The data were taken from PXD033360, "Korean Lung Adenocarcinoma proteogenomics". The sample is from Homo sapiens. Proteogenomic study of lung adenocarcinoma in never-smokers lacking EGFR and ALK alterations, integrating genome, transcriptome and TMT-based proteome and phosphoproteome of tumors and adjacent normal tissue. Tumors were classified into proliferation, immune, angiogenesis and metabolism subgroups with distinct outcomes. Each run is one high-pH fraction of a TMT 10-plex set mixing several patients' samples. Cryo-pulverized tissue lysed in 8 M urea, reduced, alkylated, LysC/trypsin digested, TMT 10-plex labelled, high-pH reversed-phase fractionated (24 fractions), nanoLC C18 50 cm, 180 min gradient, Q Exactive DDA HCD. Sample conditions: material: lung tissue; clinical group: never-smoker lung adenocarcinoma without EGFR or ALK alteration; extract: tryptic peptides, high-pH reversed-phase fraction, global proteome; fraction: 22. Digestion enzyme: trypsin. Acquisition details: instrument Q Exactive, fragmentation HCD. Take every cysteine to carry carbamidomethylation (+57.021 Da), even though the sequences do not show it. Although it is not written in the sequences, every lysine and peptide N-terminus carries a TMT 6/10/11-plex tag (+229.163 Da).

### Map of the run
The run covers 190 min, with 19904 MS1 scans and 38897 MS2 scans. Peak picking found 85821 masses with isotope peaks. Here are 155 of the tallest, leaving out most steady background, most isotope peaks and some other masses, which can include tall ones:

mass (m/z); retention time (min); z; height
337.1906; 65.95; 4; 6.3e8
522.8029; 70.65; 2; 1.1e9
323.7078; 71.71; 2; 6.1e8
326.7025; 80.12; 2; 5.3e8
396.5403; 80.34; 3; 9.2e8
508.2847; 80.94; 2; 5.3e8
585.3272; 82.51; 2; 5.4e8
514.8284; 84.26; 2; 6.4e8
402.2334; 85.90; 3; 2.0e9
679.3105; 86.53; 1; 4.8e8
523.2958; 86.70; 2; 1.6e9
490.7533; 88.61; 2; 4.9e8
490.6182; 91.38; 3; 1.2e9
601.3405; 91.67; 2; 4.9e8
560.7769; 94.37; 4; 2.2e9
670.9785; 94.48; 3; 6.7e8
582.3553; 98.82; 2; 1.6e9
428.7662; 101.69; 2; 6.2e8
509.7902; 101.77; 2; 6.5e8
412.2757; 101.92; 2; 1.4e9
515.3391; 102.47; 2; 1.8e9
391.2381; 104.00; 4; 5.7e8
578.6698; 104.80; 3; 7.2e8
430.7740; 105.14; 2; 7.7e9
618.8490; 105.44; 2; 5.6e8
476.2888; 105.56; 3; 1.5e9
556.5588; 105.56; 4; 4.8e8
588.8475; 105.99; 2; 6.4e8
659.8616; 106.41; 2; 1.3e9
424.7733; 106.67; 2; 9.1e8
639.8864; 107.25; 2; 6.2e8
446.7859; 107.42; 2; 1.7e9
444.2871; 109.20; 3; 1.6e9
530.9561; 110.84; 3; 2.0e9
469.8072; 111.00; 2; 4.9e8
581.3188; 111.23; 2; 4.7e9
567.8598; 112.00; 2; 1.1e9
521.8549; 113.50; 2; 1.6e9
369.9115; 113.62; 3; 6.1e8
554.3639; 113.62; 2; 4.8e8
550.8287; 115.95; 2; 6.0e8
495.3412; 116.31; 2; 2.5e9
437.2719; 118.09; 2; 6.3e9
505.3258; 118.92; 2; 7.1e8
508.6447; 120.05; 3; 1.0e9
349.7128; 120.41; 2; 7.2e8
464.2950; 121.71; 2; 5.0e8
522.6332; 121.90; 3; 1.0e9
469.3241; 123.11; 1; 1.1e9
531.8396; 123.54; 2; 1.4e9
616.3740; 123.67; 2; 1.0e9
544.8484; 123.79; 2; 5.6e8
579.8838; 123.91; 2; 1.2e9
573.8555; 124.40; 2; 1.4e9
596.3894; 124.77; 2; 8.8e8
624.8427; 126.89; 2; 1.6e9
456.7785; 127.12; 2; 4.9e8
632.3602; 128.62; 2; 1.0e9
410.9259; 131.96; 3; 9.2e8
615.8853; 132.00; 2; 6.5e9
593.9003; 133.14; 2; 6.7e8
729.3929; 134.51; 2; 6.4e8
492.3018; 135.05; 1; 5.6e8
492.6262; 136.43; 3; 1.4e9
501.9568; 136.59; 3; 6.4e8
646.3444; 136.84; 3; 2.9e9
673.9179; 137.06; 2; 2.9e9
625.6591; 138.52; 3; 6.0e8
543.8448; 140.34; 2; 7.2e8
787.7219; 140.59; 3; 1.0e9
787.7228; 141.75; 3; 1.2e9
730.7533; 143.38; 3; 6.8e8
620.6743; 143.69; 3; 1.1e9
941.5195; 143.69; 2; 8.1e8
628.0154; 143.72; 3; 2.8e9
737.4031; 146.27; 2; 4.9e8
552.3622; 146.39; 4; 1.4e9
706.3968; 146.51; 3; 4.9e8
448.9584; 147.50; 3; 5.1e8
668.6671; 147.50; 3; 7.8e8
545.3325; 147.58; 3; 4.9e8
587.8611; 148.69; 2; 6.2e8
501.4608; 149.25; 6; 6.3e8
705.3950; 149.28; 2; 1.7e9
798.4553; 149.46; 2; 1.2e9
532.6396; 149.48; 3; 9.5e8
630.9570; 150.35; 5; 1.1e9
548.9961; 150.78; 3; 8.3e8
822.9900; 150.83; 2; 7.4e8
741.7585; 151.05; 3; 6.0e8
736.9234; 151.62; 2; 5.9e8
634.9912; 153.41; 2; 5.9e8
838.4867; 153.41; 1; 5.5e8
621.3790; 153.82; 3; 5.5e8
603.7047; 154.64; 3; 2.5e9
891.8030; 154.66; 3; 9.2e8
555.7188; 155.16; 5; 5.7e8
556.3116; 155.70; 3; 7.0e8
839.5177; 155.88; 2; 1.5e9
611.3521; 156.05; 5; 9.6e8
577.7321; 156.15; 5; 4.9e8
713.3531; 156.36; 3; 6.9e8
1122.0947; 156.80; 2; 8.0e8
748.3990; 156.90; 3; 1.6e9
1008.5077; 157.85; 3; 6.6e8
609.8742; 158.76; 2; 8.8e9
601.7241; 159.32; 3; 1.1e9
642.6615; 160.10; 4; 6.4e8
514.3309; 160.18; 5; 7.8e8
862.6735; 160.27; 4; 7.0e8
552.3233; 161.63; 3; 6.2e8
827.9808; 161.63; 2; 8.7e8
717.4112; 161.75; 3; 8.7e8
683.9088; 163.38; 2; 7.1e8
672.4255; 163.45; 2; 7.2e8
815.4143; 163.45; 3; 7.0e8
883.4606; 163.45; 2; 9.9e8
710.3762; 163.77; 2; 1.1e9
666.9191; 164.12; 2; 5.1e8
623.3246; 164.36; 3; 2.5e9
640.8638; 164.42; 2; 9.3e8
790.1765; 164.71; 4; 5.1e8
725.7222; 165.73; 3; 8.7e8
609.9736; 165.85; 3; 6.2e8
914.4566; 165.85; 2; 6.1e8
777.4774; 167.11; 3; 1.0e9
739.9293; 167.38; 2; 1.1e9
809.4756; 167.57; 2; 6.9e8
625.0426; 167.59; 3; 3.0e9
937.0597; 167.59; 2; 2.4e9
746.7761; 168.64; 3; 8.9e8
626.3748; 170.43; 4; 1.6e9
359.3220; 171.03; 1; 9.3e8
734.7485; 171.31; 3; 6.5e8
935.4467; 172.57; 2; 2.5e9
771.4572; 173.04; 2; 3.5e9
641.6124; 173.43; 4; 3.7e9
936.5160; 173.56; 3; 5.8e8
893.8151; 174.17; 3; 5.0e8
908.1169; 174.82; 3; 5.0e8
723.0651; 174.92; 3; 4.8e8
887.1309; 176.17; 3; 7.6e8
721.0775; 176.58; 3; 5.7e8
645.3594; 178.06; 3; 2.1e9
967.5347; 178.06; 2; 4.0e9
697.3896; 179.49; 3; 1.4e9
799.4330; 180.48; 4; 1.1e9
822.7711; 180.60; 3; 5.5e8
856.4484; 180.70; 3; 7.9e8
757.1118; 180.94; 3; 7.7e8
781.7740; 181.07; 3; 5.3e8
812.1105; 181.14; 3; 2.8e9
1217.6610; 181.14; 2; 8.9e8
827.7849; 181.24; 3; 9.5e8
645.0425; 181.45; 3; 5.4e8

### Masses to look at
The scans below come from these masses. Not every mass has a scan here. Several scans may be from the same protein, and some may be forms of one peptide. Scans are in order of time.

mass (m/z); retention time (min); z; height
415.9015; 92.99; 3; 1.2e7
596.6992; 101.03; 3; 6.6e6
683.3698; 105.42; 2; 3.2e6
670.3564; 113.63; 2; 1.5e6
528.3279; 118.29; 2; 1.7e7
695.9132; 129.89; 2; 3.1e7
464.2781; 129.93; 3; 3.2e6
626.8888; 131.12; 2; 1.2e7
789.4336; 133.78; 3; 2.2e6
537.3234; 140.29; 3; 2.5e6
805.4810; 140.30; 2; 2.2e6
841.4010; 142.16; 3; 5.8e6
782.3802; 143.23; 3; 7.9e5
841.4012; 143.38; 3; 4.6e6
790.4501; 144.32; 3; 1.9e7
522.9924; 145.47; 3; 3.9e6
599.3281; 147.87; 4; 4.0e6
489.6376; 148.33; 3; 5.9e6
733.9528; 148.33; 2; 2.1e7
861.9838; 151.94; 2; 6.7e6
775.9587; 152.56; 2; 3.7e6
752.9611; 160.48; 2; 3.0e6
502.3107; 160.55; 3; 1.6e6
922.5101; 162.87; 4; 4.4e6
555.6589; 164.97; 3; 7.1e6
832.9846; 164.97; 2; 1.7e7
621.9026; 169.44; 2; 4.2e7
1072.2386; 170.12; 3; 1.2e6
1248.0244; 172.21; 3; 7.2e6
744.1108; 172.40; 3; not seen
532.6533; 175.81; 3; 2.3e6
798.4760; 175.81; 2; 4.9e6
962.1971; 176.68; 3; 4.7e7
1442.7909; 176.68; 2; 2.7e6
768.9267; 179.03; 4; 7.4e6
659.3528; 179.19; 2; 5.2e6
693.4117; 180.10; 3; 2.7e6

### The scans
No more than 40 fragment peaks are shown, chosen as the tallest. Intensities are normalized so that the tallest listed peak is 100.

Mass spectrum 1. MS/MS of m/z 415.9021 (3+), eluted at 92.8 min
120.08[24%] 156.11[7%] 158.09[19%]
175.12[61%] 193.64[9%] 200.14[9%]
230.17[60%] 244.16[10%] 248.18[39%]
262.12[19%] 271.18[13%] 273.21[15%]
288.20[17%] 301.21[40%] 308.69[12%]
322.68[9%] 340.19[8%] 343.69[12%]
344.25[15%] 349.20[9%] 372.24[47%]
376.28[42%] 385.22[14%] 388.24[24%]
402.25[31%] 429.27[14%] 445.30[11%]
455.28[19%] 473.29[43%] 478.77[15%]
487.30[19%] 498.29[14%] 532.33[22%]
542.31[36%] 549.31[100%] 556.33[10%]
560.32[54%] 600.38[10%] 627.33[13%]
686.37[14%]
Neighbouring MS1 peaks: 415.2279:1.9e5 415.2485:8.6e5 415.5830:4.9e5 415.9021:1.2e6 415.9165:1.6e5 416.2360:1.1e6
Marked peaks: y(1) +R at 175.12; y(2) +I at 288.20; y(3) +N at 402.25; y(4) +F at 549.31; y(5) +H at 686.37; y(5)²⁺ at 343.69; b(1) +A at 301.21; b(2) +A at 372.24; b(3) +T at 473.29; b(4) +S at 560.32; b(5)²⁺ +H at 349.20; y(1)-NH3 at 158.09; y(2)-NH3 at 271.18; y(3)-NH3 at 385.22; b(3)-H2O at 455.28; b(4)-H2O at 542.31; b(5)-H2O²⁺ at 340.19; a(1) at 273.21; a(2) at 344.25; a(3) at 445.30; a(4) at 532.33; internal FN at 262.12; imm F at 120.08; intact tag at 230.17
Putative peptide: AATSHFNIR
Reliability: 0.99

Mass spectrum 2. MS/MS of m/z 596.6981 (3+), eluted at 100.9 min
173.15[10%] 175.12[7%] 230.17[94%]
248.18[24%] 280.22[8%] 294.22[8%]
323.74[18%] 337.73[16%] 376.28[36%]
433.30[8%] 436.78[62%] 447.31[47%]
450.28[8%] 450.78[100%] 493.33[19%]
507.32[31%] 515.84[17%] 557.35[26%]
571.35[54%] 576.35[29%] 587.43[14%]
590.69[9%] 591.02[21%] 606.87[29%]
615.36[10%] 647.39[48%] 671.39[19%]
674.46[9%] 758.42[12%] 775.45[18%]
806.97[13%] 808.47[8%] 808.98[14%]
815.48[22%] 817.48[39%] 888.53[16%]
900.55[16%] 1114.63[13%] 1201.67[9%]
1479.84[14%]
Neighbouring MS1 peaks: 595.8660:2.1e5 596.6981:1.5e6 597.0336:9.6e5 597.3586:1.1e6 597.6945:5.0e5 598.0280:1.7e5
Marked peaks: y(1) +K at 376.28; y(2) +A at 447.31; y(3) +E at 576.35; y(4) +A at 647.39; y(5) +Q at 775.45; y(6) +L at 888.53; y(8) +PE at 1114.63; y(9) +S at 1201.67; b(1) +K at 587.43; b(1)²⁺ at 294.22; b(2) +S at 674.46; b(2)²⁺ at 337.73; b(4) +PE at 900.55; b(4)²⁺ at 450.78; b(5)²⁺ +L at 507.32; b(6)²⁺ +Q at 571.35; b(7)²⁺ +A at 606.87; b(8)²⁺ +E at 671.39; y(5)-NH3 at 758.42; precursor-H2O³⁺ at 590.69; precursor-NH3³⁺ at 591.02; intact tag at 230.17
Putative peptide: KSPELQAEAK
Reliability: 0.99

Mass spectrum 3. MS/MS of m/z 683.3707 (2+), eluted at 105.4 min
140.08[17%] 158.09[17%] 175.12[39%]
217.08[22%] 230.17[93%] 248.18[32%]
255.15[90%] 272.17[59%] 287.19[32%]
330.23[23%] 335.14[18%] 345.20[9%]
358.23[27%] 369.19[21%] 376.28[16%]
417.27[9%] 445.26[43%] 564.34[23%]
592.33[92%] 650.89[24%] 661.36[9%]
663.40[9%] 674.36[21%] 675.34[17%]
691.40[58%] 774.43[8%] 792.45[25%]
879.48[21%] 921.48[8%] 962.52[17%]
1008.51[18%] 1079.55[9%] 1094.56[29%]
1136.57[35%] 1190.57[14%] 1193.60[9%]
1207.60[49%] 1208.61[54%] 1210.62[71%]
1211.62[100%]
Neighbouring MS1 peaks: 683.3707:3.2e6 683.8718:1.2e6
Marked peaks: y(1) +R at 175.12; y(2) +P at 272.17; y(6) at 675.34; y(8) +FV at 921.48; y(9) +S at 1008.51; y(10) +A at 1079.55; b(1) +G at 287.19; b(2) +A at 358.23; b(3) +S at 445.26; b(4) +F at 592.33; b(5) +V at 691.40; b(6) +T at 792.45; b(7) +S at 879.48; b(9) +TN at 1094.56; y(1)-NH3 at 158.09; y(2)-NH3 at 255.15; y(3)-NH3 at 369.19; b(8)-H2O at 962.52; a(2) at 330.23; a(3) at 417.27; a(4) at 564.34; a(5) at 663.40; precursor-H2O²⁺ at 674.36; intact tag at 230.17
Putative peptide: GASFVTSTNPR
Reliability: 0.99

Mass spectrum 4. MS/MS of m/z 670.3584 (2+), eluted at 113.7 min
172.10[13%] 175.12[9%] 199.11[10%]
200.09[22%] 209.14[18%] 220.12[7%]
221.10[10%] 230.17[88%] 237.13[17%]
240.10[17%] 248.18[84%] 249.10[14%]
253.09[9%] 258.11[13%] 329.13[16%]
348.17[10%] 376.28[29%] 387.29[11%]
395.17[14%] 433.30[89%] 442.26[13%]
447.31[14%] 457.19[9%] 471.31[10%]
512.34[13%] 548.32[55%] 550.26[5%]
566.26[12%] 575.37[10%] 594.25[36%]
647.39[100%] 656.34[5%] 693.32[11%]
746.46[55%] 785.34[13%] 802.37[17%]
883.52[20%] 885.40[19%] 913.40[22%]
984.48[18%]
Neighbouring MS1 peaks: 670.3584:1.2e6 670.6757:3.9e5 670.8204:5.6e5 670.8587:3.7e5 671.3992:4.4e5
Marked peaks: nothing assigned
Putative peptide: none found

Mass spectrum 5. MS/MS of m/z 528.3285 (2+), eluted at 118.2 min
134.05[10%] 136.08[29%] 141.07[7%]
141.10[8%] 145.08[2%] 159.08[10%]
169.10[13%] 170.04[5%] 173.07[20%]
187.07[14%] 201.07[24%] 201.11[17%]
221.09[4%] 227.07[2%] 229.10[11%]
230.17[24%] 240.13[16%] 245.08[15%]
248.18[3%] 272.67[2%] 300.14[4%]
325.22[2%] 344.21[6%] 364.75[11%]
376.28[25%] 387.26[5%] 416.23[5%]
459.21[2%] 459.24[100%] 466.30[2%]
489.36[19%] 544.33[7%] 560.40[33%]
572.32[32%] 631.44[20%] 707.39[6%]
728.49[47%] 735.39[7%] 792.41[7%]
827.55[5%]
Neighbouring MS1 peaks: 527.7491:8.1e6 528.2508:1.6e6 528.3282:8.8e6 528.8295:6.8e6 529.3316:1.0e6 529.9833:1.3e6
Marked peaks: nothing assigned
Putative peptide: unknown

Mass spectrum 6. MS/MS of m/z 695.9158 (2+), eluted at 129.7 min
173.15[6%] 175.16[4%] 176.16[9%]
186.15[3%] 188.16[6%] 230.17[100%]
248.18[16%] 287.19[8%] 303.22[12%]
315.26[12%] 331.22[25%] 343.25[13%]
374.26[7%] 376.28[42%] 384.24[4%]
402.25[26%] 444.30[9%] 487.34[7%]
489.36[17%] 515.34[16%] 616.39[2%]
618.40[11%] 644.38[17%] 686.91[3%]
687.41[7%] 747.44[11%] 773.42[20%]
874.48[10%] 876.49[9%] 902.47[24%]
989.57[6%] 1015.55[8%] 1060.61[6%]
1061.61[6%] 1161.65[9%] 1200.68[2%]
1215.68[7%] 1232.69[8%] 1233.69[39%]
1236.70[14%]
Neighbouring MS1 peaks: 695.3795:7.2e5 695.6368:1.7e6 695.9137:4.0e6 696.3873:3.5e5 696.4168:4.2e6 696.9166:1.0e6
Marked peaks: y(1) +K at 376.28; y(2) +I at 489.36; y(3) +E at 618.40; y(4) +E at 747.44; y(5) +E at 876.49; y(6) +L at 989.57; y(7) +A at 1060.61; b(1) +T at 331.22; b(2) +A at 402.25; b(3) +L at 515.34; b(4) +E at 644.38; b(5) +E at 773.42; b(6) +E at 902.47; b(7) +I at 1015.55; b(2)-H2O at 384.24; a(1) at 303.22; a(2) at 374.26; a(3) at 487.34; a(4) at 616.39; a(6) at 874.48; precursor-H2O²⁺ at 686.91; intact tag at 230.17; y(7) M+1 at 1061.61
Putative peptide: TALEEEIK
Reliability: 0.99

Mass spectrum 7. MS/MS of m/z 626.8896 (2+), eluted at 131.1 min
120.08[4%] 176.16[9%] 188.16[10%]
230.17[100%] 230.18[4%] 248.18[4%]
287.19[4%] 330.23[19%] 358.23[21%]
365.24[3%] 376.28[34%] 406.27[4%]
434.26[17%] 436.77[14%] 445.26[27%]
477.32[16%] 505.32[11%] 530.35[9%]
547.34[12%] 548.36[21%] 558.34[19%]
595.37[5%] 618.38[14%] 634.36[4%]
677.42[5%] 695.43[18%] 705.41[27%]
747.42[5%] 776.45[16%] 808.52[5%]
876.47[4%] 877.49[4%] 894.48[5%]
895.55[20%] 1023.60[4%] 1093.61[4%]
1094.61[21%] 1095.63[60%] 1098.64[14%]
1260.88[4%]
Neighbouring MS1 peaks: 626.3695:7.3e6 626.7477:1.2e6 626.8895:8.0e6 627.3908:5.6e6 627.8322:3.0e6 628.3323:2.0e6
Marked peaks: y(1) +K at 376.28; y(2) +T at 477.32; y(3) +A at 548.36; y(4) +F at 695.43; y(5) +L at 808.52; y(6) +S at 895.55; b(1) +Q at 358.23; b(2) +S at 445.26; b(3) +L at 558.34; b(4) +F at 705.41; b(5) +A at 776.45; b(6) +T at 877.49; y(4)-H2O at 677.42; a(1) at 330.23; a(3) at 530.35; precursor-NH3²⁺ at 618.38; imm F at 120.08; intact tag at 230.17
Putative peptide: QSLFATK
Reliability: 0.99

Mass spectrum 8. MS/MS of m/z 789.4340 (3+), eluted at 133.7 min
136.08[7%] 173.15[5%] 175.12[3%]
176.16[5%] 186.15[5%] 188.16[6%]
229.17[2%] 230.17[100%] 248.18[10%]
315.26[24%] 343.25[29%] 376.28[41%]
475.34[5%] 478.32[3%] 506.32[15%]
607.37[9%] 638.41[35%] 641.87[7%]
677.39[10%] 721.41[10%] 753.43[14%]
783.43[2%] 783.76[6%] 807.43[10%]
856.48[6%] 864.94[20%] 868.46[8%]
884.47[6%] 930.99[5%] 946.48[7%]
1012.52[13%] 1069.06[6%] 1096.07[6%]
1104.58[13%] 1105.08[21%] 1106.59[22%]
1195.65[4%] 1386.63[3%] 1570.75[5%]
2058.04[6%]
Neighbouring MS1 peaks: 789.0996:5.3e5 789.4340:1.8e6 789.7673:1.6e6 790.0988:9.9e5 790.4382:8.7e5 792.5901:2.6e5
Marked peaks: y(1) +K at 376.28; y(2) +V at 475.34; y(3) +Y at 638.41; y(4) +D at 753.43; y(5) +D at 868.46; y(7)²⁺ +GK at 641.87; y(8)²⁺ +A at 677.39; y(12)²⁺ at 930.99; y(13)²⁺ +Y at 1012.52; b(1) +I at 343.25; b(2) +Y at 506.32; b(3) +T at 607.37; b(4) +N at 721.41; b(5) +Y at 884.47; b(10)²⁺ at 807.43; b(11)²⁺ +D at 864.94; b(12)²⁺ +Y at 946.48; a(1) at 315.26; a(2) at 478.32; a(5) at 856.48; precursor-H2O³⁺ at 783.43; precursor-NH3³⁺ at 783.76; imm Y at 136.08; intact tag at 230.17
Putative peptide: IYTNYEAGKDDYVK
Reliability: 0.99

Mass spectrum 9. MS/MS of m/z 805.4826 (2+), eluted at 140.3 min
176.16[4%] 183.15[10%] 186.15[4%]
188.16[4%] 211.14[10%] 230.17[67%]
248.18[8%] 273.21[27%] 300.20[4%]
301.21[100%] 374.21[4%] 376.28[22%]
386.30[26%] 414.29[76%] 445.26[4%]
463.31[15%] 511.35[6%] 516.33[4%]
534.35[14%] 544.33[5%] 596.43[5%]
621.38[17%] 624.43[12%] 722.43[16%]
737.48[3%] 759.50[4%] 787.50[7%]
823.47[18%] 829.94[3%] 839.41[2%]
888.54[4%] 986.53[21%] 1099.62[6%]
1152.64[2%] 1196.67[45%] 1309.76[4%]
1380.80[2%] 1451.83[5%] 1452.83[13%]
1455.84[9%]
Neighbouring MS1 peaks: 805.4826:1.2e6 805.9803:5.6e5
Marked peaks: y(1) +K at 376.28; y(2) +S at 463.31; y(3) +A at 534.35; y(4) +S at 621.38; y(5) +T at 722.43; y(6) +T at 823.47; y(7) +Y at 986.53; y(8) +I at 1099.62; y(9) +P at 1196.67; y(10) +L at 1309.76; b(1) +A at 301.21; b(2) +L at 414.29; b(3) +P at 511.35; b(4) +I at 624.43; b(5) +Y at 787.50; b(6) +T at 888.54; y(3)-H2O at 516.33; a(1) at 273.21; a(2) at 386.30; a(4) at 596.43; a(5) at 759.50; internal LP-CO at 183.15; internal LP at 211.14; internal PIY at 374.21; intact tag at 230.17
Putative peptide: ALPIYTTSASK
Reliability: 0.99

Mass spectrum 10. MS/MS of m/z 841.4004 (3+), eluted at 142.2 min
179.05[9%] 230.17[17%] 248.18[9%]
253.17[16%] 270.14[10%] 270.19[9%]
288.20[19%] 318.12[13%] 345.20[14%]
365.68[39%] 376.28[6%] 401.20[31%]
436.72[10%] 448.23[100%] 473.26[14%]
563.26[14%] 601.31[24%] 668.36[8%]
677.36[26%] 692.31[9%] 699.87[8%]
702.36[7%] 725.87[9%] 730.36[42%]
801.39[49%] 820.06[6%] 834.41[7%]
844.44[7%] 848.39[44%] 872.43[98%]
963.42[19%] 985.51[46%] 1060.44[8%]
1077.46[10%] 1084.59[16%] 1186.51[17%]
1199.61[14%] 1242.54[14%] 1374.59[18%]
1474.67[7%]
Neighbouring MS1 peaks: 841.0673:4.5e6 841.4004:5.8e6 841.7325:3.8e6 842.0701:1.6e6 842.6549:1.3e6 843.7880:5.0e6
Marked peaks: y(1) +C at 179.05; y(3) +LR at 448.23; y(4) +D at 563.26; y(5) +E at 692.31; y(7) +GV at 848.39; y(8) +D at 963.42; y(9) +N at 1077.46; b(1) +D at 345.20; b(2) +Q at 473.26; b(3) +Q at 601.31; b(4) +E at 730.36; b(5) +A at 801.39; b(6) +A at 872.43; b(7) +L at 985.51; b(8) +V at 1084.59; b(9) +D at 1199.61; y(2)-NH3 at 318.12; y(9)-NH3 at 1060.44; y(12)-CH4SO at 1374.59; a(4) at 702.36; a(6) at 844.44; precursor-CH4SO³⁺ at 820.06; internal LR at 270.19; intact tag at 230.17
Putative peptide: DQQEAALVDM[+15.9949]VNDGVEDLRC
Reliability: 0.90

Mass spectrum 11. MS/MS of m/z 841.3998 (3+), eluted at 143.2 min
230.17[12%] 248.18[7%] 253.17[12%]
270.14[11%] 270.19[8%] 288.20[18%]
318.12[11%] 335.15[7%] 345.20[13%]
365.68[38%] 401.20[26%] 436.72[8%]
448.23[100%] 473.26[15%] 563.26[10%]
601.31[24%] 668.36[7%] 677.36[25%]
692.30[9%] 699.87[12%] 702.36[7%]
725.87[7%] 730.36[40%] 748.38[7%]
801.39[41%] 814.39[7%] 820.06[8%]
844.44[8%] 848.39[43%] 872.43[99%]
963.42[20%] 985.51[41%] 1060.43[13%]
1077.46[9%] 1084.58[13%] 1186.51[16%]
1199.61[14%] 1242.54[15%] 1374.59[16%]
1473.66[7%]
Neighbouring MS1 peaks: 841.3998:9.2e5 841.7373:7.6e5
The same precursor as scan 10. Shared peaks include that scan's b(8), b(9), y(3), y(4), y(5), y(7), y(8) and y(9).
Marked peaks: y(2) +RC at 335.15; y(3) +L at 448.23; y(4) +D at 563.26; y(5) +E at 692.30; y(7) +GV at 848.39; y(8) +D at 963.42; y(9) +N at 1077.46; b(1) +D at 345.20; b(2) +Q at 473.26; b(3) +Q at 601.31; b(4) +E at 730.36; b(5) +A at 801.39; b(6) +A at 872.43; b(7) +L at 985.51; b(8) +V at 1084.58; b(9) +D at 1199.61; y(2)-NH3 at 318.12; y(9)-NH3 at 1060.43; y(12)-CH4SO at 1374.59; y(13)-CH4SO at 1473.66; a(4) at 702.36; a(6) at 844.44; precursor-CH4SO³⁺ at 820.06; internal LR at 270.19; intact tag at 230.17
Putative peptide: DQQEAALVDM[+15.9949]VNDGVEDLRC
Reliability: 0.90

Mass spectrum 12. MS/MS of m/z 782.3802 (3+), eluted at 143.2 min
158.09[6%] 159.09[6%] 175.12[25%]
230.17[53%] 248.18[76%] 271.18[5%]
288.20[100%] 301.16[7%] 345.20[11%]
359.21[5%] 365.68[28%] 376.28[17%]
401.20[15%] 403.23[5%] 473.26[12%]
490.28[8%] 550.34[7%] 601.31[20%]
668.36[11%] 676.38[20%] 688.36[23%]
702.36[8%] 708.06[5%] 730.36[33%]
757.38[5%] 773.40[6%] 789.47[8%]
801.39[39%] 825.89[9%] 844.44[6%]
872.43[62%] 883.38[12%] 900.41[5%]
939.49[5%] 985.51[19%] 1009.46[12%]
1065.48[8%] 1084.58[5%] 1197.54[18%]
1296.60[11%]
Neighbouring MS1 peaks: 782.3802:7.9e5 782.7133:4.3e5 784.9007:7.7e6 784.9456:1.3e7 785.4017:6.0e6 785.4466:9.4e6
Marked peaks: y(1) +R at 175.12; y(2) +L at 288.20; y(3) +D at 403.23; y(6) +GVE at 688.36; y(8) +N[-17.0265]D at 900.41; b(1) +D at 345.20; b(2) +Q at 473.26; b(3) +Q at 601.31; b(4) +E at 730.36; b(5) +A at 801.39; b(6) +A at 872.43; b(7) +L at 985.51; b(8) +V at 1084.58; y(1)-NH3 at 158.09; y(2)-NH3 at 271.18; y(8)-NH3 at 883.38; y(11)-CH4SO at 1197.54; y(12)-CH4SO at 1296.60; a(4) at 702.36; a(5) at 773.40; a(6) at 844.44; intact tag at 230.17
Putative peptide: DQQEAALVDM[+15.9949]VN[-17.0265]DGVEDLR
Reliability: 0.40

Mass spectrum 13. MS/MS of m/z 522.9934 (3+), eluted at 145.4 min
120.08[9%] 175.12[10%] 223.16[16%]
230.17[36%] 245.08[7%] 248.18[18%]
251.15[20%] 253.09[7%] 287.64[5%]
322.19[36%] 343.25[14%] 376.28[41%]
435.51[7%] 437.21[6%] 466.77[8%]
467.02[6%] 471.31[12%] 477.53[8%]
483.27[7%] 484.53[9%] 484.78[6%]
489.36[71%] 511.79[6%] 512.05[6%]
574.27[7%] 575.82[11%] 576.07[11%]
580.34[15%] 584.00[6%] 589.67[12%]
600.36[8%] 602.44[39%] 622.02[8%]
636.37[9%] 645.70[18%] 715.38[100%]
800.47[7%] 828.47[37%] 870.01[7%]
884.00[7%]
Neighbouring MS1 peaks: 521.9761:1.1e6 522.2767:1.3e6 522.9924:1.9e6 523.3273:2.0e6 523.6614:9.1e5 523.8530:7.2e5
Marked peaks: y(1) +K at 376.28; y(2) +L at 489.36; y(3) +I at 602.44; b(1) +L at 343.25; b(2) +Q at 471.31; b(3) +E at 600.36; b(4) +D at 715.38; b(5) +L at 828.47; b(6)²⁺ +H at 483.27; a(5) at 800.47; internal LH-CO at 223.16; internal ED at 245.08; internal LH at 251.15; intact tag at 230.17
Putative peptide: LQEDLHILK
Reliability: 0.99

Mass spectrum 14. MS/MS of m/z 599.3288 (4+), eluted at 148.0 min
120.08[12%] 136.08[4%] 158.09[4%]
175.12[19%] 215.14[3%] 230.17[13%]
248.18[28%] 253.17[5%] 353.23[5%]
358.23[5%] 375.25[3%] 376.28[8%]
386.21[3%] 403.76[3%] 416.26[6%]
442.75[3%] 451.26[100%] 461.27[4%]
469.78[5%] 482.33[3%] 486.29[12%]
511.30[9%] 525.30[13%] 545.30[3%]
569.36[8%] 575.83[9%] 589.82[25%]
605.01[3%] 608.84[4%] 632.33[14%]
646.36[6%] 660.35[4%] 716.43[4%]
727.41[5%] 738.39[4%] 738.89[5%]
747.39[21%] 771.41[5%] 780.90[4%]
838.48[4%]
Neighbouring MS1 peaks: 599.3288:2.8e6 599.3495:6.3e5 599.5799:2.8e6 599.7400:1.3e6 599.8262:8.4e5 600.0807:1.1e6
Marked peaks: y(1) +R at 175.12; y(3) +IQ at 416.26; y(4) +E at 545.30; y(5) +S at 632.33; y(7)²⁺ +LR at 451.26; y(10)²⁺ +LSD at 608.84; y(13)²⁺ +SQE at 780.90; b(6)²⁺ at 461.27; b(7)²⁺ +Q at 525.30; b(8)²⁺ +E at 589.82; b(9)²⁺ +L at 646.36; b(11)²⁺ +SD at 747.39; b(15)³⁺ at 660.35; y(1)-NH3 at 158.09; y(6)-NH3 at 771.41; y(6)-NH3²⁺ at 386.21; y(7)-NH3²⁺ at 442.75; b(2)-NH3 at 482.33; b(3)-NH3 at 569.36; b(4)-NH3 at 716.43; b(4)-H2O²⁺ at 358.23; b(11)-H2O²⁺ at 738.39; b(11)-NH3²⁺ at 738.89; imm F at 120.08; intact tag at 230.17
Putative peptide: RLSFTSQELSDLRSEIQR
Reliability: 0.99

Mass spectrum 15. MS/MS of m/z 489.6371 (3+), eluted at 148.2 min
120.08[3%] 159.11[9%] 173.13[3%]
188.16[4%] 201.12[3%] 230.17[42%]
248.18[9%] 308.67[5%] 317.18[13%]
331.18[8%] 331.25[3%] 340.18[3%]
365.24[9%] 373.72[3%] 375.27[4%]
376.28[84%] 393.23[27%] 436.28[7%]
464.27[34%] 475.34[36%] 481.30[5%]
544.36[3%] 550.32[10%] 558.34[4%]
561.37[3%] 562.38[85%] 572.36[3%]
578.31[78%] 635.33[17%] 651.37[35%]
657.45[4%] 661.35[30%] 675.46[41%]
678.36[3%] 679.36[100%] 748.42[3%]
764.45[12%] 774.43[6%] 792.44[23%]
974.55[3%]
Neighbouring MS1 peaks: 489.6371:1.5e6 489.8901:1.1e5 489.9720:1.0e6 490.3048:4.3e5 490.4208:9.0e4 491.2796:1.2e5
Marked peaks: y(1) +K at 376.28; y(2) +V at 475.34; y(3) +S at 562.38; y(4) +L at 675.46; b(1) +Y at 393.23; b(2) +A at 464.27; b(3) +N at 578.31; b(4) +T at 679.36; b(5) +L at 792.44; y(3)-H2O at 544.36; y(4)-H2O at 657.45; b(4)-H2O at 661.35; b(5)-H2O at 774.43; b(7)-H2O at 974.55; a(1) at 365.24; a(2) at 436.28; a(3) at 550.32; a(4) at 651.37; a(5) at 764.45; internal LS-CO at 173.13; internal LS at 201.12; intact tag at 230.17
Putative peptide: YANTLLSVK
Reliability: 0.99

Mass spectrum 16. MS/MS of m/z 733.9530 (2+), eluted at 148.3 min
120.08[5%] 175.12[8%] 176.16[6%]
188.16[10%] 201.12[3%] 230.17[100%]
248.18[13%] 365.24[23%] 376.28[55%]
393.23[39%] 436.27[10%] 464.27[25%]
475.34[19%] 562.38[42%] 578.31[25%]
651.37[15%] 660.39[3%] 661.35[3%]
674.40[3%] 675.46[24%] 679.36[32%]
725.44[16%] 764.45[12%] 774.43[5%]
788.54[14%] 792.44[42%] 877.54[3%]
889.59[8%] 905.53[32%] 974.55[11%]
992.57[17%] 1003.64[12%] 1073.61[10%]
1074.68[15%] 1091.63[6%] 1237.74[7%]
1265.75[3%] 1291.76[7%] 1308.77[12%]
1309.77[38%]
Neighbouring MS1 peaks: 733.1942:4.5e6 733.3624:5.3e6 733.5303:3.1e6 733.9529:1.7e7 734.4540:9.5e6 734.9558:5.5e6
Same neutral mass as scan 15, at another charge and at about the same time. Recurring here: scan 15's b(2), b(3), b(4), b(5), y(1), y(2), y(3) and y(4).
Marked peaks: y(1) +K at 376.28; y(2) +V at 475.34; y(3) +S at 562.38; y(4) +L at 675.46; y(5) +L at 788.54; y(6) +T at 889.59; y(7) +N at 1003.64; y(8) +A at 1074.68; b(1) +Y at 393.23; b(2) +A at 464.27; b(3) +N at 578.31; b(4) +T at 679.36; b(5) +L at 792.44; b(6) +L at 905.53; b(7) +S at 992.57; b(8) +V at 1091.63; b(4)-H2O at 661.35; b(5)-H2O at 774.43; b(7)-H2O at 974.55; b(8)-H2O at 1073.61; a(1) at 365.24; a(2) at 436.27; a(4) at 651.37; a(5) at 764.45; a(6) at 877.54; precursor-NH3²⁺ at 725.44; internal LS at 201.12; intact tag at 230.17
Putative peptide: YANTLLSVK
Reliability: 0.99

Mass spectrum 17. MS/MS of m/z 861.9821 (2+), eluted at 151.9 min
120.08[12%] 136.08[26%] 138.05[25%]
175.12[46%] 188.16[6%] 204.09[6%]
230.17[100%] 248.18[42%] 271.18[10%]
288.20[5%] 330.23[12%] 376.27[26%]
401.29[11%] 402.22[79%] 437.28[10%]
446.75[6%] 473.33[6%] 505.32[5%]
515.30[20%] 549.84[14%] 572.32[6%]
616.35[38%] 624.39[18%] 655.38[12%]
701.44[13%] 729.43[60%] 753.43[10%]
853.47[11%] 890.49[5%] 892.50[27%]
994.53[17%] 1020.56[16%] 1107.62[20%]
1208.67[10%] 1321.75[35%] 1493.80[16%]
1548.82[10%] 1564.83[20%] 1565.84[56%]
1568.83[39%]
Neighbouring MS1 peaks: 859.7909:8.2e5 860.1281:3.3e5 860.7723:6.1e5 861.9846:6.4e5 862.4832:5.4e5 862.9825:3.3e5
Marked peaks: y(1) +R at 175.12; y(2) +L at 288.20; y(3) +I at 401.29; y(8) at 994.53; y(9) +L at 1107.62; y(10) +T at 1208.67; y(11) +L at 1321.75; b(2) +GD at 402.22; b(3) +L at 515.30; b(4) +T at 616.35; b(5) +L at 729.43; b(6) +Y at 892.50; b(7) +Q at 1020.56; y(2)-NH3 at 271.18; a(5) at 701.44; precursor-NH3²⁺ at 853.47; imm Y at 136.08; intact tag at 230.17
Putative peptide: GDLTLYQSNTILR
Reliability: 0.99

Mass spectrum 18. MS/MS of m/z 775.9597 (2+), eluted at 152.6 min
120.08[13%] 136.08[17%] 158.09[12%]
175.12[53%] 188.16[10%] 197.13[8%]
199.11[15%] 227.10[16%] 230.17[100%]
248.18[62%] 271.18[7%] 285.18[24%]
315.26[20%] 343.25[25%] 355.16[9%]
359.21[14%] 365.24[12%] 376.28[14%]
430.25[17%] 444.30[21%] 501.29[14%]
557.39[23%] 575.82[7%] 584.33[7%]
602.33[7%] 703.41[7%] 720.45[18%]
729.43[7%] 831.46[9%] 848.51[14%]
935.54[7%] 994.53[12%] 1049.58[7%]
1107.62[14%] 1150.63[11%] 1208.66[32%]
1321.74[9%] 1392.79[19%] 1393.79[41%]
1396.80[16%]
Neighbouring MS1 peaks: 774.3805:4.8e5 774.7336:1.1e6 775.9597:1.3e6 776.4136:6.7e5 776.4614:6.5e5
Against scan 17, this peptide measures about 172.04 Da lighter. Recurring here: that scan's y(1), y(8), y(9) and y(10). Moved by the same mass: scan 17's b(3) to 343.25 (b(1) here), b(4) to 444.30 (b(2) here), b(5) to 557.39 (b(3) here), b(6) to 720.45 (b(4) here), b(7) to 848.51 (b(5) here).
Marked peaks: y(1) +R at 175.12; y(6) at 703.41; y(7) +Q at 831.46; y(8) +Y at 994.53; y(9) +L at 1107.62; y(10) +T at 1208.66; b(1) +L at 343.25; b(2) +T at 444.30; b(3) +L at 557.39; b(4) +Y at 720.45; b(5) +Q at 848.51; b(6) +S at 935.54; b(7) +N at 1049.58; b(8) +T at 1150.63; y(1)-NH3 at 158.09; y(2)-NH3 at 271.18; a(1) at 315.26; imm Y at 136.08; intact tag at 230.17
Putative peptide: LTLYQSNTILR
Reliability: 0.99

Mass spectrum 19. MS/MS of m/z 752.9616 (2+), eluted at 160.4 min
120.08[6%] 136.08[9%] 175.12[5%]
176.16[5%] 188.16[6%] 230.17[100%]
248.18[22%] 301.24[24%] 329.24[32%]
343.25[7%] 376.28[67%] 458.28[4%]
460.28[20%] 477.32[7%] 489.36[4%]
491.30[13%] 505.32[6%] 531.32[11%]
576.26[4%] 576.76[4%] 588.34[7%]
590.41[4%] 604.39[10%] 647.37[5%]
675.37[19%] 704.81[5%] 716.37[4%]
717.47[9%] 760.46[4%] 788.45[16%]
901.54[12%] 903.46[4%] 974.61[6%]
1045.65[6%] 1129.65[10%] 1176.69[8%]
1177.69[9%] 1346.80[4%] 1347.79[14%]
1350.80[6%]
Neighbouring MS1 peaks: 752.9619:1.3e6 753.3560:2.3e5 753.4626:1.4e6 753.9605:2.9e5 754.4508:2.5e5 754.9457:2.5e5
Marked peaks: y(1) +K at 376.28; y(2) +D at 491.30; y(3) +L at 604.39; y(4) +L at 717.47; y(7) +GSL at 974.61; y(8) +A at 1045.65; y(9) +M at 1176.69; b(1) +V at 329.24; b(2) +M at 460.28; b(3) +A at 531.32; b(4) +G at 588.34; b(5) +S at 675.37; b(6) +L at 788.45; b(7) +L at 901.54; b(9) +LD at 1129.65; a(1) at 301.24; a(5) at 647.37; a(6) at 760.46; intact tag at 230.17; y(9) M+1 at 1177.69
Putative peptide: VMAGSLLLDK
Reliability: 0.99

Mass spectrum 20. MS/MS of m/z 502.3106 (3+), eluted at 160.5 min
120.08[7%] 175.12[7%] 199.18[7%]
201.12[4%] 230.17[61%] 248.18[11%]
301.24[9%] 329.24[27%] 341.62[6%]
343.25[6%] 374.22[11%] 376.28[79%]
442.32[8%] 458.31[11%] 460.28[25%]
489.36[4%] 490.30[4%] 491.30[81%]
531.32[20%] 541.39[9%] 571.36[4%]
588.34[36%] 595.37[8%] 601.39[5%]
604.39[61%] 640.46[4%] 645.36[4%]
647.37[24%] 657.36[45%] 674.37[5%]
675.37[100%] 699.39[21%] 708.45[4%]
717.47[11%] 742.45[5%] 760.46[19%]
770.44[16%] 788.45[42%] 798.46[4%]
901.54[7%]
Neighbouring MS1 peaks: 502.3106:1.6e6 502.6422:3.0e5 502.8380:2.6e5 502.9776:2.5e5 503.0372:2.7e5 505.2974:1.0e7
The same neutral mass as scan 19, at another charge and at about the same time. Shared peaks include scan 19's b(4), b(5), b(6), b(7), y(1), y(2), y(3) and y(4).
Marked peaks: y(1) +K at 376.28; y(2) +D at 491.30; y(3) +L at 604.39; y(4) +L at 717.47; b(1) +V at 329.24; b(2) +M at 460.28; b(3) +A at 531.32; b(4) +G at 588.34; b(5) +S at 675.37; b(6) +L at 788.45; b(7) +L at 901.54; b(5)-H2O at 657.36; b(6)-H2O at 770.44; a(1) at 301.24; a(5) at 647.37; a(6) at 760.46; internal SL at 201.12; intact tag at 230.17
Putative peptide: VMAGSLLLDK
Reliability: 0.99

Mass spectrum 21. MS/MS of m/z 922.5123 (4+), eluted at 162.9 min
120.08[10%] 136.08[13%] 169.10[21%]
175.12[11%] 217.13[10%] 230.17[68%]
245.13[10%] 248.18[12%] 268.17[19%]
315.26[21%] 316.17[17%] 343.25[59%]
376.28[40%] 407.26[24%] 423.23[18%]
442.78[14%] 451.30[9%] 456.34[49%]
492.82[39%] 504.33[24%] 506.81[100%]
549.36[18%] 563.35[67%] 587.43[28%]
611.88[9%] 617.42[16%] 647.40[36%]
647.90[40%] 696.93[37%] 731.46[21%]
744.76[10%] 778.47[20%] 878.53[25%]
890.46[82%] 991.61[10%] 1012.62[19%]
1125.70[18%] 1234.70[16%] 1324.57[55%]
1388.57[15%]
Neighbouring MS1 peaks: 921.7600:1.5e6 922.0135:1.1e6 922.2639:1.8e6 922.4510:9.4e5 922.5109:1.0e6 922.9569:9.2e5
Marked peaks: y(1) +K at 376.28; y(2) +Q at 504.33; y(3) +L at 617.42; y(4) +N at 731.46; y(5) +F at 878.53; y(6) +L at 991.61; y(8) +NE at 1234.70; b(1) +K at 587.43; b(3)²⁺ +PE at 407.26; b(4)²⁺ +A at 442.78; b(5) +Q at 1012.62; b(5)²⁺ at 506.81; b(6) +L at 1125.70; b(6)²⁺ at 563.35; b(7)²⁺ +P at 611.88; b(8)²⁺ +A at 647.40; b(9)²⁺ +V at 696.93; b(10)²⁺ +Y at 778.47; internal PA at 169.10; internal PF-CO at 217.13; internal PF at 245.13; internal PAV at 268.17; internal PFA at 316.17; imm F at 120.08; imm Y at 136.08; intact tag at 230.17; b(8)²⁺ M+1 at 647.90
Putative peptide: KPEAQLPAVYPFAAAM[+15.9949]YQNELFNLQK as its M+2 isotope
Reliability: 0.80
Competing matches: KPEAQLPAVYP[+15.9949]FAAAMYQNELFNLQK as its M+2 isotope (0.15)
The site of the modification is ambiguous.

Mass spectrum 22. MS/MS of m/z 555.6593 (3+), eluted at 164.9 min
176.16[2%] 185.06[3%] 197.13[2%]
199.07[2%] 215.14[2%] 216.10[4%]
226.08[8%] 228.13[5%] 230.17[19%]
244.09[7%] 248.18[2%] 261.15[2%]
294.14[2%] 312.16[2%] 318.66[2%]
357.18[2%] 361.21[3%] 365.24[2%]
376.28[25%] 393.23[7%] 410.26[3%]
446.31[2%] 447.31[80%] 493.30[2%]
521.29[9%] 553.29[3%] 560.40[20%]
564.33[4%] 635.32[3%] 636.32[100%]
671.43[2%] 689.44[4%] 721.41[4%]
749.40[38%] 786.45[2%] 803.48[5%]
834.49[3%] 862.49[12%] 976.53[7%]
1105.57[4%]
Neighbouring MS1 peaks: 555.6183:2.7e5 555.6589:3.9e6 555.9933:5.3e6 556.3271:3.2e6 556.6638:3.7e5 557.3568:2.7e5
Marked peaks: y(1) +K at 376.28; y(2) +A at 447.31; y(3) +I at 560.40; y(4) +E at 689.44; y(5) +N at 803.48; b(1) +Y at 393.23; b(2) +Q at 521.29; b(3) +D at 636.32; b(4) +I at 749.40; b(5) +L at 862.49; b(6) +N at 976.53; b(7) +E at 1105.57; y(4)-H2O at 671.43; y(5)-NH3 at 786.45; y(8)-NH3²⁺ at 564.33; a(1) at 365.24; a(2) at 493.30; a(4) at 721.41; a(5) at 834.49; internal QD-CO at 216.10; internal LN at 228.13; internal QD at 244.09; internal QDI at 357.18; intact tag at 230.17
Putative peptide: YQDILNEIAK
Reliability: 0.99

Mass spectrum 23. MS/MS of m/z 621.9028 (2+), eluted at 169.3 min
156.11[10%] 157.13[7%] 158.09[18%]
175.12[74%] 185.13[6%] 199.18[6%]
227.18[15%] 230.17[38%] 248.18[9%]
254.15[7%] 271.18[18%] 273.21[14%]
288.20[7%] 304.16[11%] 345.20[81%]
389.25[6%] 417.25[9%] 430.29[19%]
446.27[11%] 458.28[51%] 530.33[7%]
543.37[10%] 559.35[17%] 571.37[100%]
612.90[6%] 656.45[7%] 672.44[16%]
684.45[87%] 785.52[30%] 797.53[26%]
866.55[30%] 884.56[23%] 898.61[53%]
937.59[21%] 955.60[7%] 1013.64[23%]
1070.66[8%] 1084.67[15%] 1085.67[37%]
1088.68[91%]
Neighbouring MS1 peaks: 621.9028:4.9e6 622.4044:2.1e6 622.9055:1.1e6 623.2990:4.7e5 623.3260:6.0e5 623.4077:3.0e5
Marked peaks: y(1) +R at 175.12; y(2) +L at 288.20; y(4) +SA at 446.27; y(5) +L at 559.35; y(6) +I at 672.44; y(7) +L at 785.52; y(8) +I at 898.61; b(1) +D at 345.20; b(2) +I at 458.28; b(3) +L at 571.37; b(4) +I at 684.45; b(5) +L at 797.53; b(6) +S at 884.56; b(7) +A at 955.60; y(1)-NH3 at 158.09; y(2)-NH3 at 271.18; b(6)-H2O at 866.55; b(7)-H2O at 937.59; a(2) at 430.29; a(3) at 543.37; a(4) at 656.45; precursor-H2O²⁺ at 612.90; internal AL-CO at 157.13; internal AL at 185.13; internal IL-CO at 199.18; internal IL at 227.18; intact tag at 230.17
Putative peptide: DILILSALR
Reliability: 0.99

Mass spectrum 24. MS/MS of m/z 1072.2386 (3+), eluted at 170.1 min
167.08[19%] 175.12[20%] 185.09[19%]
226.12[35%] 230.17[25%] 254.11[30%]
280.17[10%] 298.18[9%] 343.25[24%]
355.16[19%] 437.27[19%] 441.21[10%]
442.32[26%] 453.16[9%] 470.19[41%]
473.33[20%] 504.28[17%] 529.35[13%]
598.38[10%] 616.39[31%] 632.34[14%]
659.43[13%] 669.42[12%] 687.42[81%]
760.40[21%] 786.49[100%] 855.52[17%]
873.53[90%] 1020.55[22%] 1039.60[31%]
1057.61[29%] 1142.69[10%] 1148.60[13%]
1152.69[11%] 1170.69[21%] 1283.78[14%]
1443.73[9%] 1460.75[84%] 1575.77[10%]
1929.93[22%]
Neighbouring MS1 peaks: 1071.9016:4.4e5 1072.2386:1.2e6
Marked peaks: y(1) +R at 175.12; y(4) +SLE at 504.28; y(5) +Q at 632.34; y(6) +Q at 760.40; y(8) +FL at 1020.55; y(9) +Q at 1148.60; y(12) +PSQ at 1460.75; y(13) +D at 1575.77; y(16) +PQE at 1929.93; b(1) +L at 343.25; b(2) +V at 442.32; b(3) +S at 529.35; b(4) +S at 616.39; b(5) +A at 687.42; b(6) +V at 786.49; b(7) +S at 873.53; b(9) +PS at 1057.61; b(10) +I at 1170.69; b(11) +I at 1283.78; y(12)-NH3 at 1443.73; b(4)-H2O at 598.38; b(5)-H2O at 669.42; b(7)-H2O at 855.52; b(9)-H2O at 1039.60; b(10)-H2O at 1152.69; a(5) at 659.43; a(10) at 1142.69; internal SP-H2O at 167.08; internal SP at 185.09; internal PQ at 226.12; internal PSI-H2O at 280.17; internal PSI at 298.18; internal PQE at 355.16; internal PSQQ at 441.21; internal PQED at 470.19; intact tag at 230.17
Putative peptide: LVSSAVSPSIIPQEDPSQQFLQQSLER as its M+2 isotope
Reliability: 0.99

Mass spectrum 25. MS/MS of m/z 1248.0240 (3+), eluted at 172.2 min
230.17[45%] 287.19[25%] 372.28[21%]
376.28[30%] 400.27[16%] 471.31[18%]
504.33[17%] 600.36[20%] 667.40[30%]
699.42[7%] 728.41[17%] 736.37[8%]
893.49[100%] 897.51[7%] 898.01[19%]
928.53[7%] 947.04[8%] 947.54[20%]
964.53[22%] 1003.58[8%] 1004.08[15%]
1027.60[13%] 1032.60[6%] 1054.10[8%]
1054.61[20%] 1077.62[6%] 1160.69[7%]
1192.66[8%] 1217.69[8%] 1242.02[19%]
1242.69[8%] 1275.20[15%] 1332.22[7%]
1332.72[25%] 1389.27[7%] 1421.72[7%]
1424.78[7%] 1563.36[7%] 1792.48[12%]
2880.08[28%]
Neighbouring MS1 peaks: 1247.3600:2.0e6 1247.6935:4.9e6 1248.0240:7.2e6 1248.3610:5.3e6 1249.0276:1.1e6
Marked peaks: y(1) +K at 376.28; y(2) +Q at 504.33; y(3) +Y at 667.40; y(5) +PE at 893.49; y(6) +A at 964.53; y(7) +L at 1077.62; b(1) +G at 287.19; b(2) +I at 400.27; b(3) +A at 471.31; b(4) +E at 600.36; b(5) +Q at 728.41; b(7) +TV at 928.53; b(8) +V at 1027.60; b(11)²⁺ +TLR at 699.42; b(15)²⁺ at 897.51; b(16)²⁺ +V at 947.04; b(17)²⁺ +L at 1003.58; b(18)²⁺ +T at 1054.10; b(21)²⁺ +LVD at 1217.69; b(22)²⁺ +D at 1275.20; b(23)²⁺ +N[+0.9840] at 1332.72; b(24)²⁺ +L at 1389.27; b(25)²⁺ +A at 1424.78; a(2) at 372.28; precursor-NH3³⁺ at 1242.02; intact tag at 230.17; b(15)²⁺ M+1 at 898.01; b(16)²⁺ M+1 at 947.54; b(17)²⁺ M+1 at 1004.08; b(18)²⁺ M+1 at 1054.61
Putative peptide: GIAEQTVVTLRNPNAVLTLVDDN[+0.9840]LAPEYQK as its M+1 isotope
Reliability: 0.75
Competing matches: GIAEQTVVTLRNPNAVLTLVDDNLAPEYQK as its M+2 isotope (0.15)
The 1 Da shift has two readings: isotope or deamidation.

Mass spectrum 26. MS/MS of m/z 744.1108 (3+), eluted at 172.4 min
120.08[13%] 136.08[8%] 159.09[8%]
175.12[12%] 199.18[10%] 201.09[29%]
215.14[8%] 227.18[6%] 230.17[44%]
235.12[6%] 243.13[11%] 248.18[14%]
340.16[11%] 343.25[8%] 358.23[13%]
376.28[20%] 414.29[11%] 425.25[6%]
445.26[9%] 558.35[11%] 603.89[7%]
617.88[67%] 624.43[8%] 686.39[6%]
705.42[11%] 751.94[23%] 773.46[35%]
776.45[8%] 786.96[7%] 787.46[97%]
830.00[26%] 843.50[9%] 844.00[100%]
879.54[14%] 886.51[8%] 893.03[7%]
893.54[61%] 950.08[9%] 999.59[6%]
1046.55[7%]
Relative to scan 7, this peptide measures about 977.55 Da heavier. Shared peaks include that scan's b(1), b(2), b(3), b(4) and b(5).
Marked peaks: b(1) +Q at 358.23; b(2) +S at 445.26; b(3) +L at 558.35; b(4) +F at 705.42; b(5) +A at 776.45; b(7)²⁺ +TK at 617.88; b(11)²⁺ at 751.94; b(12)²⁺ +A at 787.46; b(13)²⁺ +L at 844.00; b(14)²⁺ +V at 893.54; b(15)²⁺ +L at 950.08; y(2)-H2O at 201.09; internal LL-CO at 199.18; internal LE-CO at 215.14; internal LL at 227.18; internal LE at 243.13; internal PGGGA at 340.16; imm F at 120.08; intact tag at 230.17
Putative peptide: QSLFATKPGGGALVLLEA
Reliability: 0.99

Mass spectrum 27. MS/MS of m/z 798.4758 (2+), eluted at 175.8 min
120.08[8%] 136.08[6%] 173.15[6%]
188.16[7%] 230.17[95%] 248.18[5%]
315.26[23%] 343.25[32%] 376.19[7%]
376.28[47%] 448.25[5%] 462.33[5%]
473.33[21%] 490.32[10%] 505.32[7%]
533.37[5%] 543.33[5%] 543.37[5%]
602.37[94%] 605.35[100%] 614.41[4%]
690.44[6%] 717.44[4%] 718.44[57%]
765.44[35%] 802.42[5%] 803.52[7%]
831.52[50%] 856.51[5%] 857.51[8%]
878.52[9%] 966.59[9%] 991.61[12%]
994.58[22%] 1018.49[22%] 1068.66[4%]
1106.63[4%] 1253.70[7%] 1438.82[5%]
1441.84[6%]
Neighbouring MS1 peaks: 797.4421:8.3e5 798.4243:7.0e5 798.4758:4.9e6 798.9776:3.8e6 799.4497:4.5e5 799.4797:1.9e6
Marked peaks: y(1) +K at 376.28; y(2) +E at 505.32; y(3) +P at 602.37; y(4) +Y at 765.44; y(5) +L at 878.52; y(6) +L at 991.61; y(7) +D at 1106.63; y(8) +F at 1253.70; b(1) +L at 343.25; b(2) +F at 490.32; b(3) +D at 605.35; b(4) +L at 718.44; b(5) +L at 831.52; b(6) +Y at 994.58; a(1) at 315.26; a(2) at 462.33; a(4) at 690.44; a(5) at 803.52; a(6) at 966.59; internal FDL at 376.19; imm F at 120.08; imm Y at 136.08; intact tag at 230.17
Putative peptide: LFDLLYPEK
Reliability: 0.99

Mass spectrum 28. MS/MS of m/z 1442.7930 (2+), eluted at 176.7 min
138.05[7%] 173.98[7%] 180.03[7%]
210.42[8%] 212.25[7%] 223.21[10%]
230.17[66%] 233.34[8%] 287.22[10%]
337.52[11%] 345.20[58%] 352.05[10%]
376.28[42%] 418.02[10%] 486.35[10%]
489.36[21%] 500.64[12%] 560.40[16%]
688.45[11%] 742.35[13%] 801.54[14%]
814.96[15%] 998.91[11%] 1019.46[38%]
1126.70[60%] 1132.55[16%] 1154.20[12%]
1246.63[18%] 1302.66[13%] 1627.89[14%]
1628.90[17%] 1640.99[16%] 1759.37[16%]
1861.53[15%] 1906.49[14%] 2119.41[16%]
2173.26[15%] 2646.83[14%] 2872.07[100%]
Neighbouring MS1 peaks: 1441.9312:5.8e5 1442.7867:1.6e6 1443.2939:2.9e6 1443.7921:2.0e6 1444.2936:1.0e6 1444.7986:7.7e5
Marked peaks: y(1) +K at 376.28; y(2) +L at 489.36; y(3) +A at 560.40; y(4) +Q at 688.45; y(5) +L at 801.54; y(8) +PEV at 1126.70; b(1) +D at 345.20; b(5) at 742.35; b(7) +YN at 1019.46; b(8) +L at 1132.55; b(10) +LG at 1302.66; intact tag at 230.17
Putative peptide: DPGENYNLLGGVAGATPEVLQALK
Reliability: 0.90

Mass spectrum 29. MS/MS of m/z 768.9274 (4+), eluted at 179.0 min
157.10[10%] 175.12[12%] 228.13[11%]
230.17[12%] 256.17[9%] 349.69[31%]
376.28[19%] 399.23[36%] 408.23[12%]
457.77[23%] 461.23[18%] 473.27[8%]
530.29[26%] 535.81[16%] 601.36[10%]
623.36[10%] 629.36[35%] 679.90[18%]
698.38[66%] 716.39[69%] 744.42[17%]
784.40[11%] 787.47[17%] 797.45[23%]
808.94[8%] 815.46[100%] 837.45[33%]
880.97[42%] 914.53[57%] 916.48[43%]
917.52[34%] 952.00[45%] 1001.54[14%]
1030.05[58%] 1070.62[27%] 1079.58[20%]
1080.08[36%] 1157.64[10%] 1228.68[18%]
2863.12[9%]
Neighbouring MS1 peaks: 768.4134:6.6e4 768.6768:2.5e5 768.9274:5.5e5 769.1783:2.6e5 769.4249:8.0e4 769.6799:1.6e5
Marked peaks: y(1) +R at 175.12; y(8) at 917.52; y(11)²⁺ +ATR at 623.36; y(12)²⁺ +I at 679.90; y(13)²⁺ +E at 744.42; y(14)²⁺ +E at 808.94; y(15)²⁺ +G at 837.45; y(16)²⁺ +S at 880.97; y(17)²⁺ +A at 916.48; y(18)²⁺ +A at 952.00; y(19)²⁺ +V at 1001.54; y(20)²⁺ +G at 1030.05; y(21)²⁺ +V at 1079.58; b(2) +GW at 473.27; b(3) +G at 530.29; b(4) +V at 629.36; b(5) +S at 716.39; b(6) +V at 815.46; b(7) +V at 914.53; b(9) +VG at 1070.62; y(10)-NH3 at 1157.64; y(11)-NH3 at 1228.68; b(5)-H2O at 698.38; b(6)-H2O at 797.45; a(4) at 601.36; a(6) at 787.47; internal GV at 157.10; internal GVA at 228.13; internal VVG at 256.17; intact tag at 230.17; y(21)²⁺ M+1 at 1080.08
Putative peptide: GWGVSVVVGVAASGEEIATRPFQLVTGR as its M+1 isotope
Reliability: 0.99

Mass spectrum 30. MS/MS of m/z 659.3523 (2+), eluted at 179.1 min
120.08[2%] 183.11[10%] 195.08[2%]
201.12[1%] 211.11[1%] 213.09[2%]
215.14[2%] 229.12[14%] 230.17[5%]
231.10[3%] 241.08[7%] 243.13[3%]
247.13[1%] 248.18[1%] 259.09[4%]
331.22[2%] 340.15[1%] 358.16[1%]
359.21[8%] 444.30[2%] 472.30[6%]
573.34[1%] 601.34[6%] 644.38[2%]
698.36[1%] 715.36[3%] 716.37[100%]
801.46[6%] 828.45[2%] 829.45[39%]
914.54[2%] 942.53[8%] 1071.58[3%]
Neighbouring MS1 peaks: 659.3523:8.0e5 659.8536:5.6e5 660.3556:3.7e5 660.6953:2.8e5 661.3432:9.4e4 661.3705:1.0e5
Marked peaks: y(2) +EV at 247.13; b(1) +E at 359.21; b(2) +I at 472.30; b(3) +E at 601.34; b(4) +D at 716.37; b(5) +I at 829.45; b(6) +I at 942.53; b(7) +E at 1071.58; y(2)-H2O at 229.12; y(3)-H2O at 358.16; b(4)-H2O at 698.36; a(1) at 331.22; a(2) at 444.30; a(3) at 573.34; a(5) at 801.46; a(6) at 914.54; internal IE-CO at 215.14; internal EE-CO at 231.10; internal EE-H2O at 241.08; internal IE at 243.13; internal EE at 259.09; intact tag at 230.17
Putative peptide: EIEDIIEEV
Reliability: 0.99

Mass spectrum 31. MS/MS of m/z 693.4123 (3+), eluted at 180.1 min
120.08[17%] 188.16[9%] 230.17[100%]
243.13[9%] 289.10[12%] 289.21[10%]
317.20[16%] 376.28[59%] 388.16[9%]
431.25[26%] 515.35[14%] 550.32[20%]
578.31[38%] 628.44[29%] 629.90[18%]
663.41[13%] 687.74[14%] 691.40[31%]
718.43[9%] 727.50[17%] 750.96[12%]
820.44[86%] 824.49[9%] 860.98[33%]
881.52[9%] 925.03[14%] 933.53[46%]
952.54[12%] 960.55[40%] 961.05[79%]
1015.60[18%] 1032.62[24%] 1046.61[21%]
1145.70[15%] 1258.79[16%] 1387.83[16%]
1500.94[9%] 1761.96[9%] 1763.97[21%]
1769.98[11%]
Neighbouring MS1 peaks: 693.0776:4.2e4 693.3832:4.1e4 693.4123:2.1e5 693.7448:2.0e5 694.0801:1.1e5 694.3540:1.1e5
Marked peaks: y(1) +K at 376.28; y(6) at 1032.62; y(7) +I at 1145.70; y(8) +L at 1258.79; y(8)²⁺ at 629.90; y(9) +E at 1387.83; y(10)²⁺ +L at 750.96; y(11)²⁺ +F at 824.49; y(12)²⁺ +N at 881.52; b(1) +S at 317.20; b(2) +N at 431.25; b(3) +F at 578.31; b(4) +L at 691.40; b(5) +E at 820.44; b(6) +L at 933.53; b(7) +I at 1046.61; y(2)-NH3 at 515.35; y(3)-NH3 at 628.44; y(4)-NH3 at 727.50; y(6)-NH3 at 1015.60; a(1) at 289.21; a(3) at 550.32; a(4) at 663.41; precursor-NH3³⁺ at 687.74; internal LE at 243.13; internal CQ at 289.10; internal CQV at 388.16; imm F at 120.08; intact tag at 230.17
Putative peptide: SNFLELICQVLRK
Reliability: 0.99

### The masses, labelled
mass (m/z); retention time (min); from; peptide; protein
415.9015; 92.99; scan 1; AATSHFNIR; GALK2
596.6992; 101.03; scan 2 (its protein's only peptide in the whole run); KSPELQAEAK; APOA2 (rests on one peptide)
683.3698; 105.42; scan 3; GASFVTSTNPR; LIG3
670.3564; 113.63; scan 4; unknown; -
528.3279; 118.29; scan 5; unknown; -
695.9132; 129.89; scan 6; TALEEEIK; IQGAP2
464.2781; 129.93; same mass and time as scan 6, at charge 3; TALEEEIK; IQGAP2
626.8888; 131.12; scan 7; QSLFATK; GALK2
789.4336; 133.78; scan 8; IYTNYEAGKDDYVK; GSTP1
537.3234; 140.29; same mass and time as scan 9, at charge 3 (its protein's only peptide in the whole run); ALPIYTTSASK; ZDHHC20 (rests on one peptide)
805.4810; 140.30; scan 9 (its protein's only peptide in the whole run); ALPIYTTSASK; ZDHHC20 (rests on one peptide)
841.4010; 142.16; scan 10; DQQEAALVDM[+15.9949]VNDGVEDLRC; GSTP1
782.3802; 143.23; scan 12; DQQEAALVDM[+15.9949]VN[-17.0265]DGVEDLR (only a guess); GSTP1, if the peptide is right
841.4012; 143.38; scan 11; DQQEAALVDM[+15.9949]VNDGVEDLRC; GSTP1
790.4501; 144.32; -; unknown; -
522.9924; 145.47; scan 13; LQEDLHILK; ZNFX1
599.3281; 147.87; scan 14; RLSFTSQELSDLRSEIQR; ZNFX1
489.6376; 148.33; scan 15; YANTLLSVK; IQGAP2
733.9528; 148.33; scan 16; YANTLLSVK; IQGAP2
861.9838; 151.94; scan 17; GDLTLYQSNTILR; GSTP1
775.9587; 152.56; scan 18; LTLYQSNTILR; GSTP1
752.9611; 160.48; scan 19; VMAGSLLLDK; CYFIP1
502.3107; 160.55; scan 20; VMAGSLLLDK; CYFIP1
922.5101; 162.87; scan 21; KPEAQLPAVYPFAAAM[+15.9949]YQNELFNLQK as its M+2 isotope (site uncertain); IQGAP2
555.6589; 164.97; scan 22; YQDILNEIAK; IQGAP2
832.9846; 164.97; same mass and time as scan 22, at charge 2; YQDILNEIAK; IQGAP2
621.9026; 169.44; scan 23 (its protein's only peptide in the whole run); DILILSALR; IFI44L (rests on one peptide)
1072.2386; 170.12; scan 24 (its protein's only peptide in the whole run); LVSSAVSPSIIPQEDPSQQFLQQSLER as its M+2 isotope; INTS4 (rests on one peptide)
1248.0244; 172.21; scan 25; GIAEQTVVTLRNPNAVLTLVDDN[+0.9840]LAPEYQK as its M+1 isotope (uncertain); IQGAP2
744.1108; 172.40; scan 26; QSLFATKPGGGALVLLEA; GALK2
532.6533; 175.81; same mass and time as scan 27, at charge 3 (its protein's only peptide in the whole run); LFDLLYPEK; MED23 (rests on one peptide)
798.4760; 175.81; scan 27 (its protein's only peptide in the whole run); LFDLLYPEK; MED23 (rests on one peptide)
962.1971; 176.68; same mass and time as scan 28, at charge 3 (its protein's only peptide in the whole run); DPGENYNLLGGVAGATPEVLQALK; ARSA (rests on one peptide)
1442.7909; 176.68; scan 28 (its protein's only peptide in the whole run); DPGENYNLLGGVAGATPEVLQALK; ARSA (rests on one peptide)
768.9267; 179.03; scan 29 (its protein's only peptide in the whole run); GWGVSVVVGVAASGEEIATRPFQLVTGR as its M+1 isotope; ADH5 (rests on one peptide)
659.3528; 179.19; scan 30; EIEDIIEEV; IQGAP2
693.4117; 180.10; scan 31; SNFLELICQVLRK; ZNFX1

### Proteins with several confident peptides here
- Scans 1, 7 and 26: 3 peptides of N-acetylgalactosamine kinase (GALK2, Q01415). These scans cover residues 235-243 and 441-458 of its 458 residues.
- Scans 6, 15, 16, 21, 22, 25 and 30: 6 peptides of Ras GTPase-activating-like protein IQGAP2 (IQGAP2, Q13576). These scans cover residues 228-257, 328-353, 412-420, 639-647, 941-948 and 1393-1402 of its 1575 residues.
- Scans 8, 10, 11, 17 and 18: 4 peptides of Glutathione S-transferase P (GSTP1, P09211). These scans cover residues 59-71, 83-102 and 108-121 of its 210 residues. Scan 12 may belong here too.
- Scans 13, 14 and 31: 3 peptides of NFX1-type zinc finger-containing protein 1 (ZNFX1, Q9P2E3). These scans cover residues 181-193, 968-976 and 1745-1762 of its 1918 residues.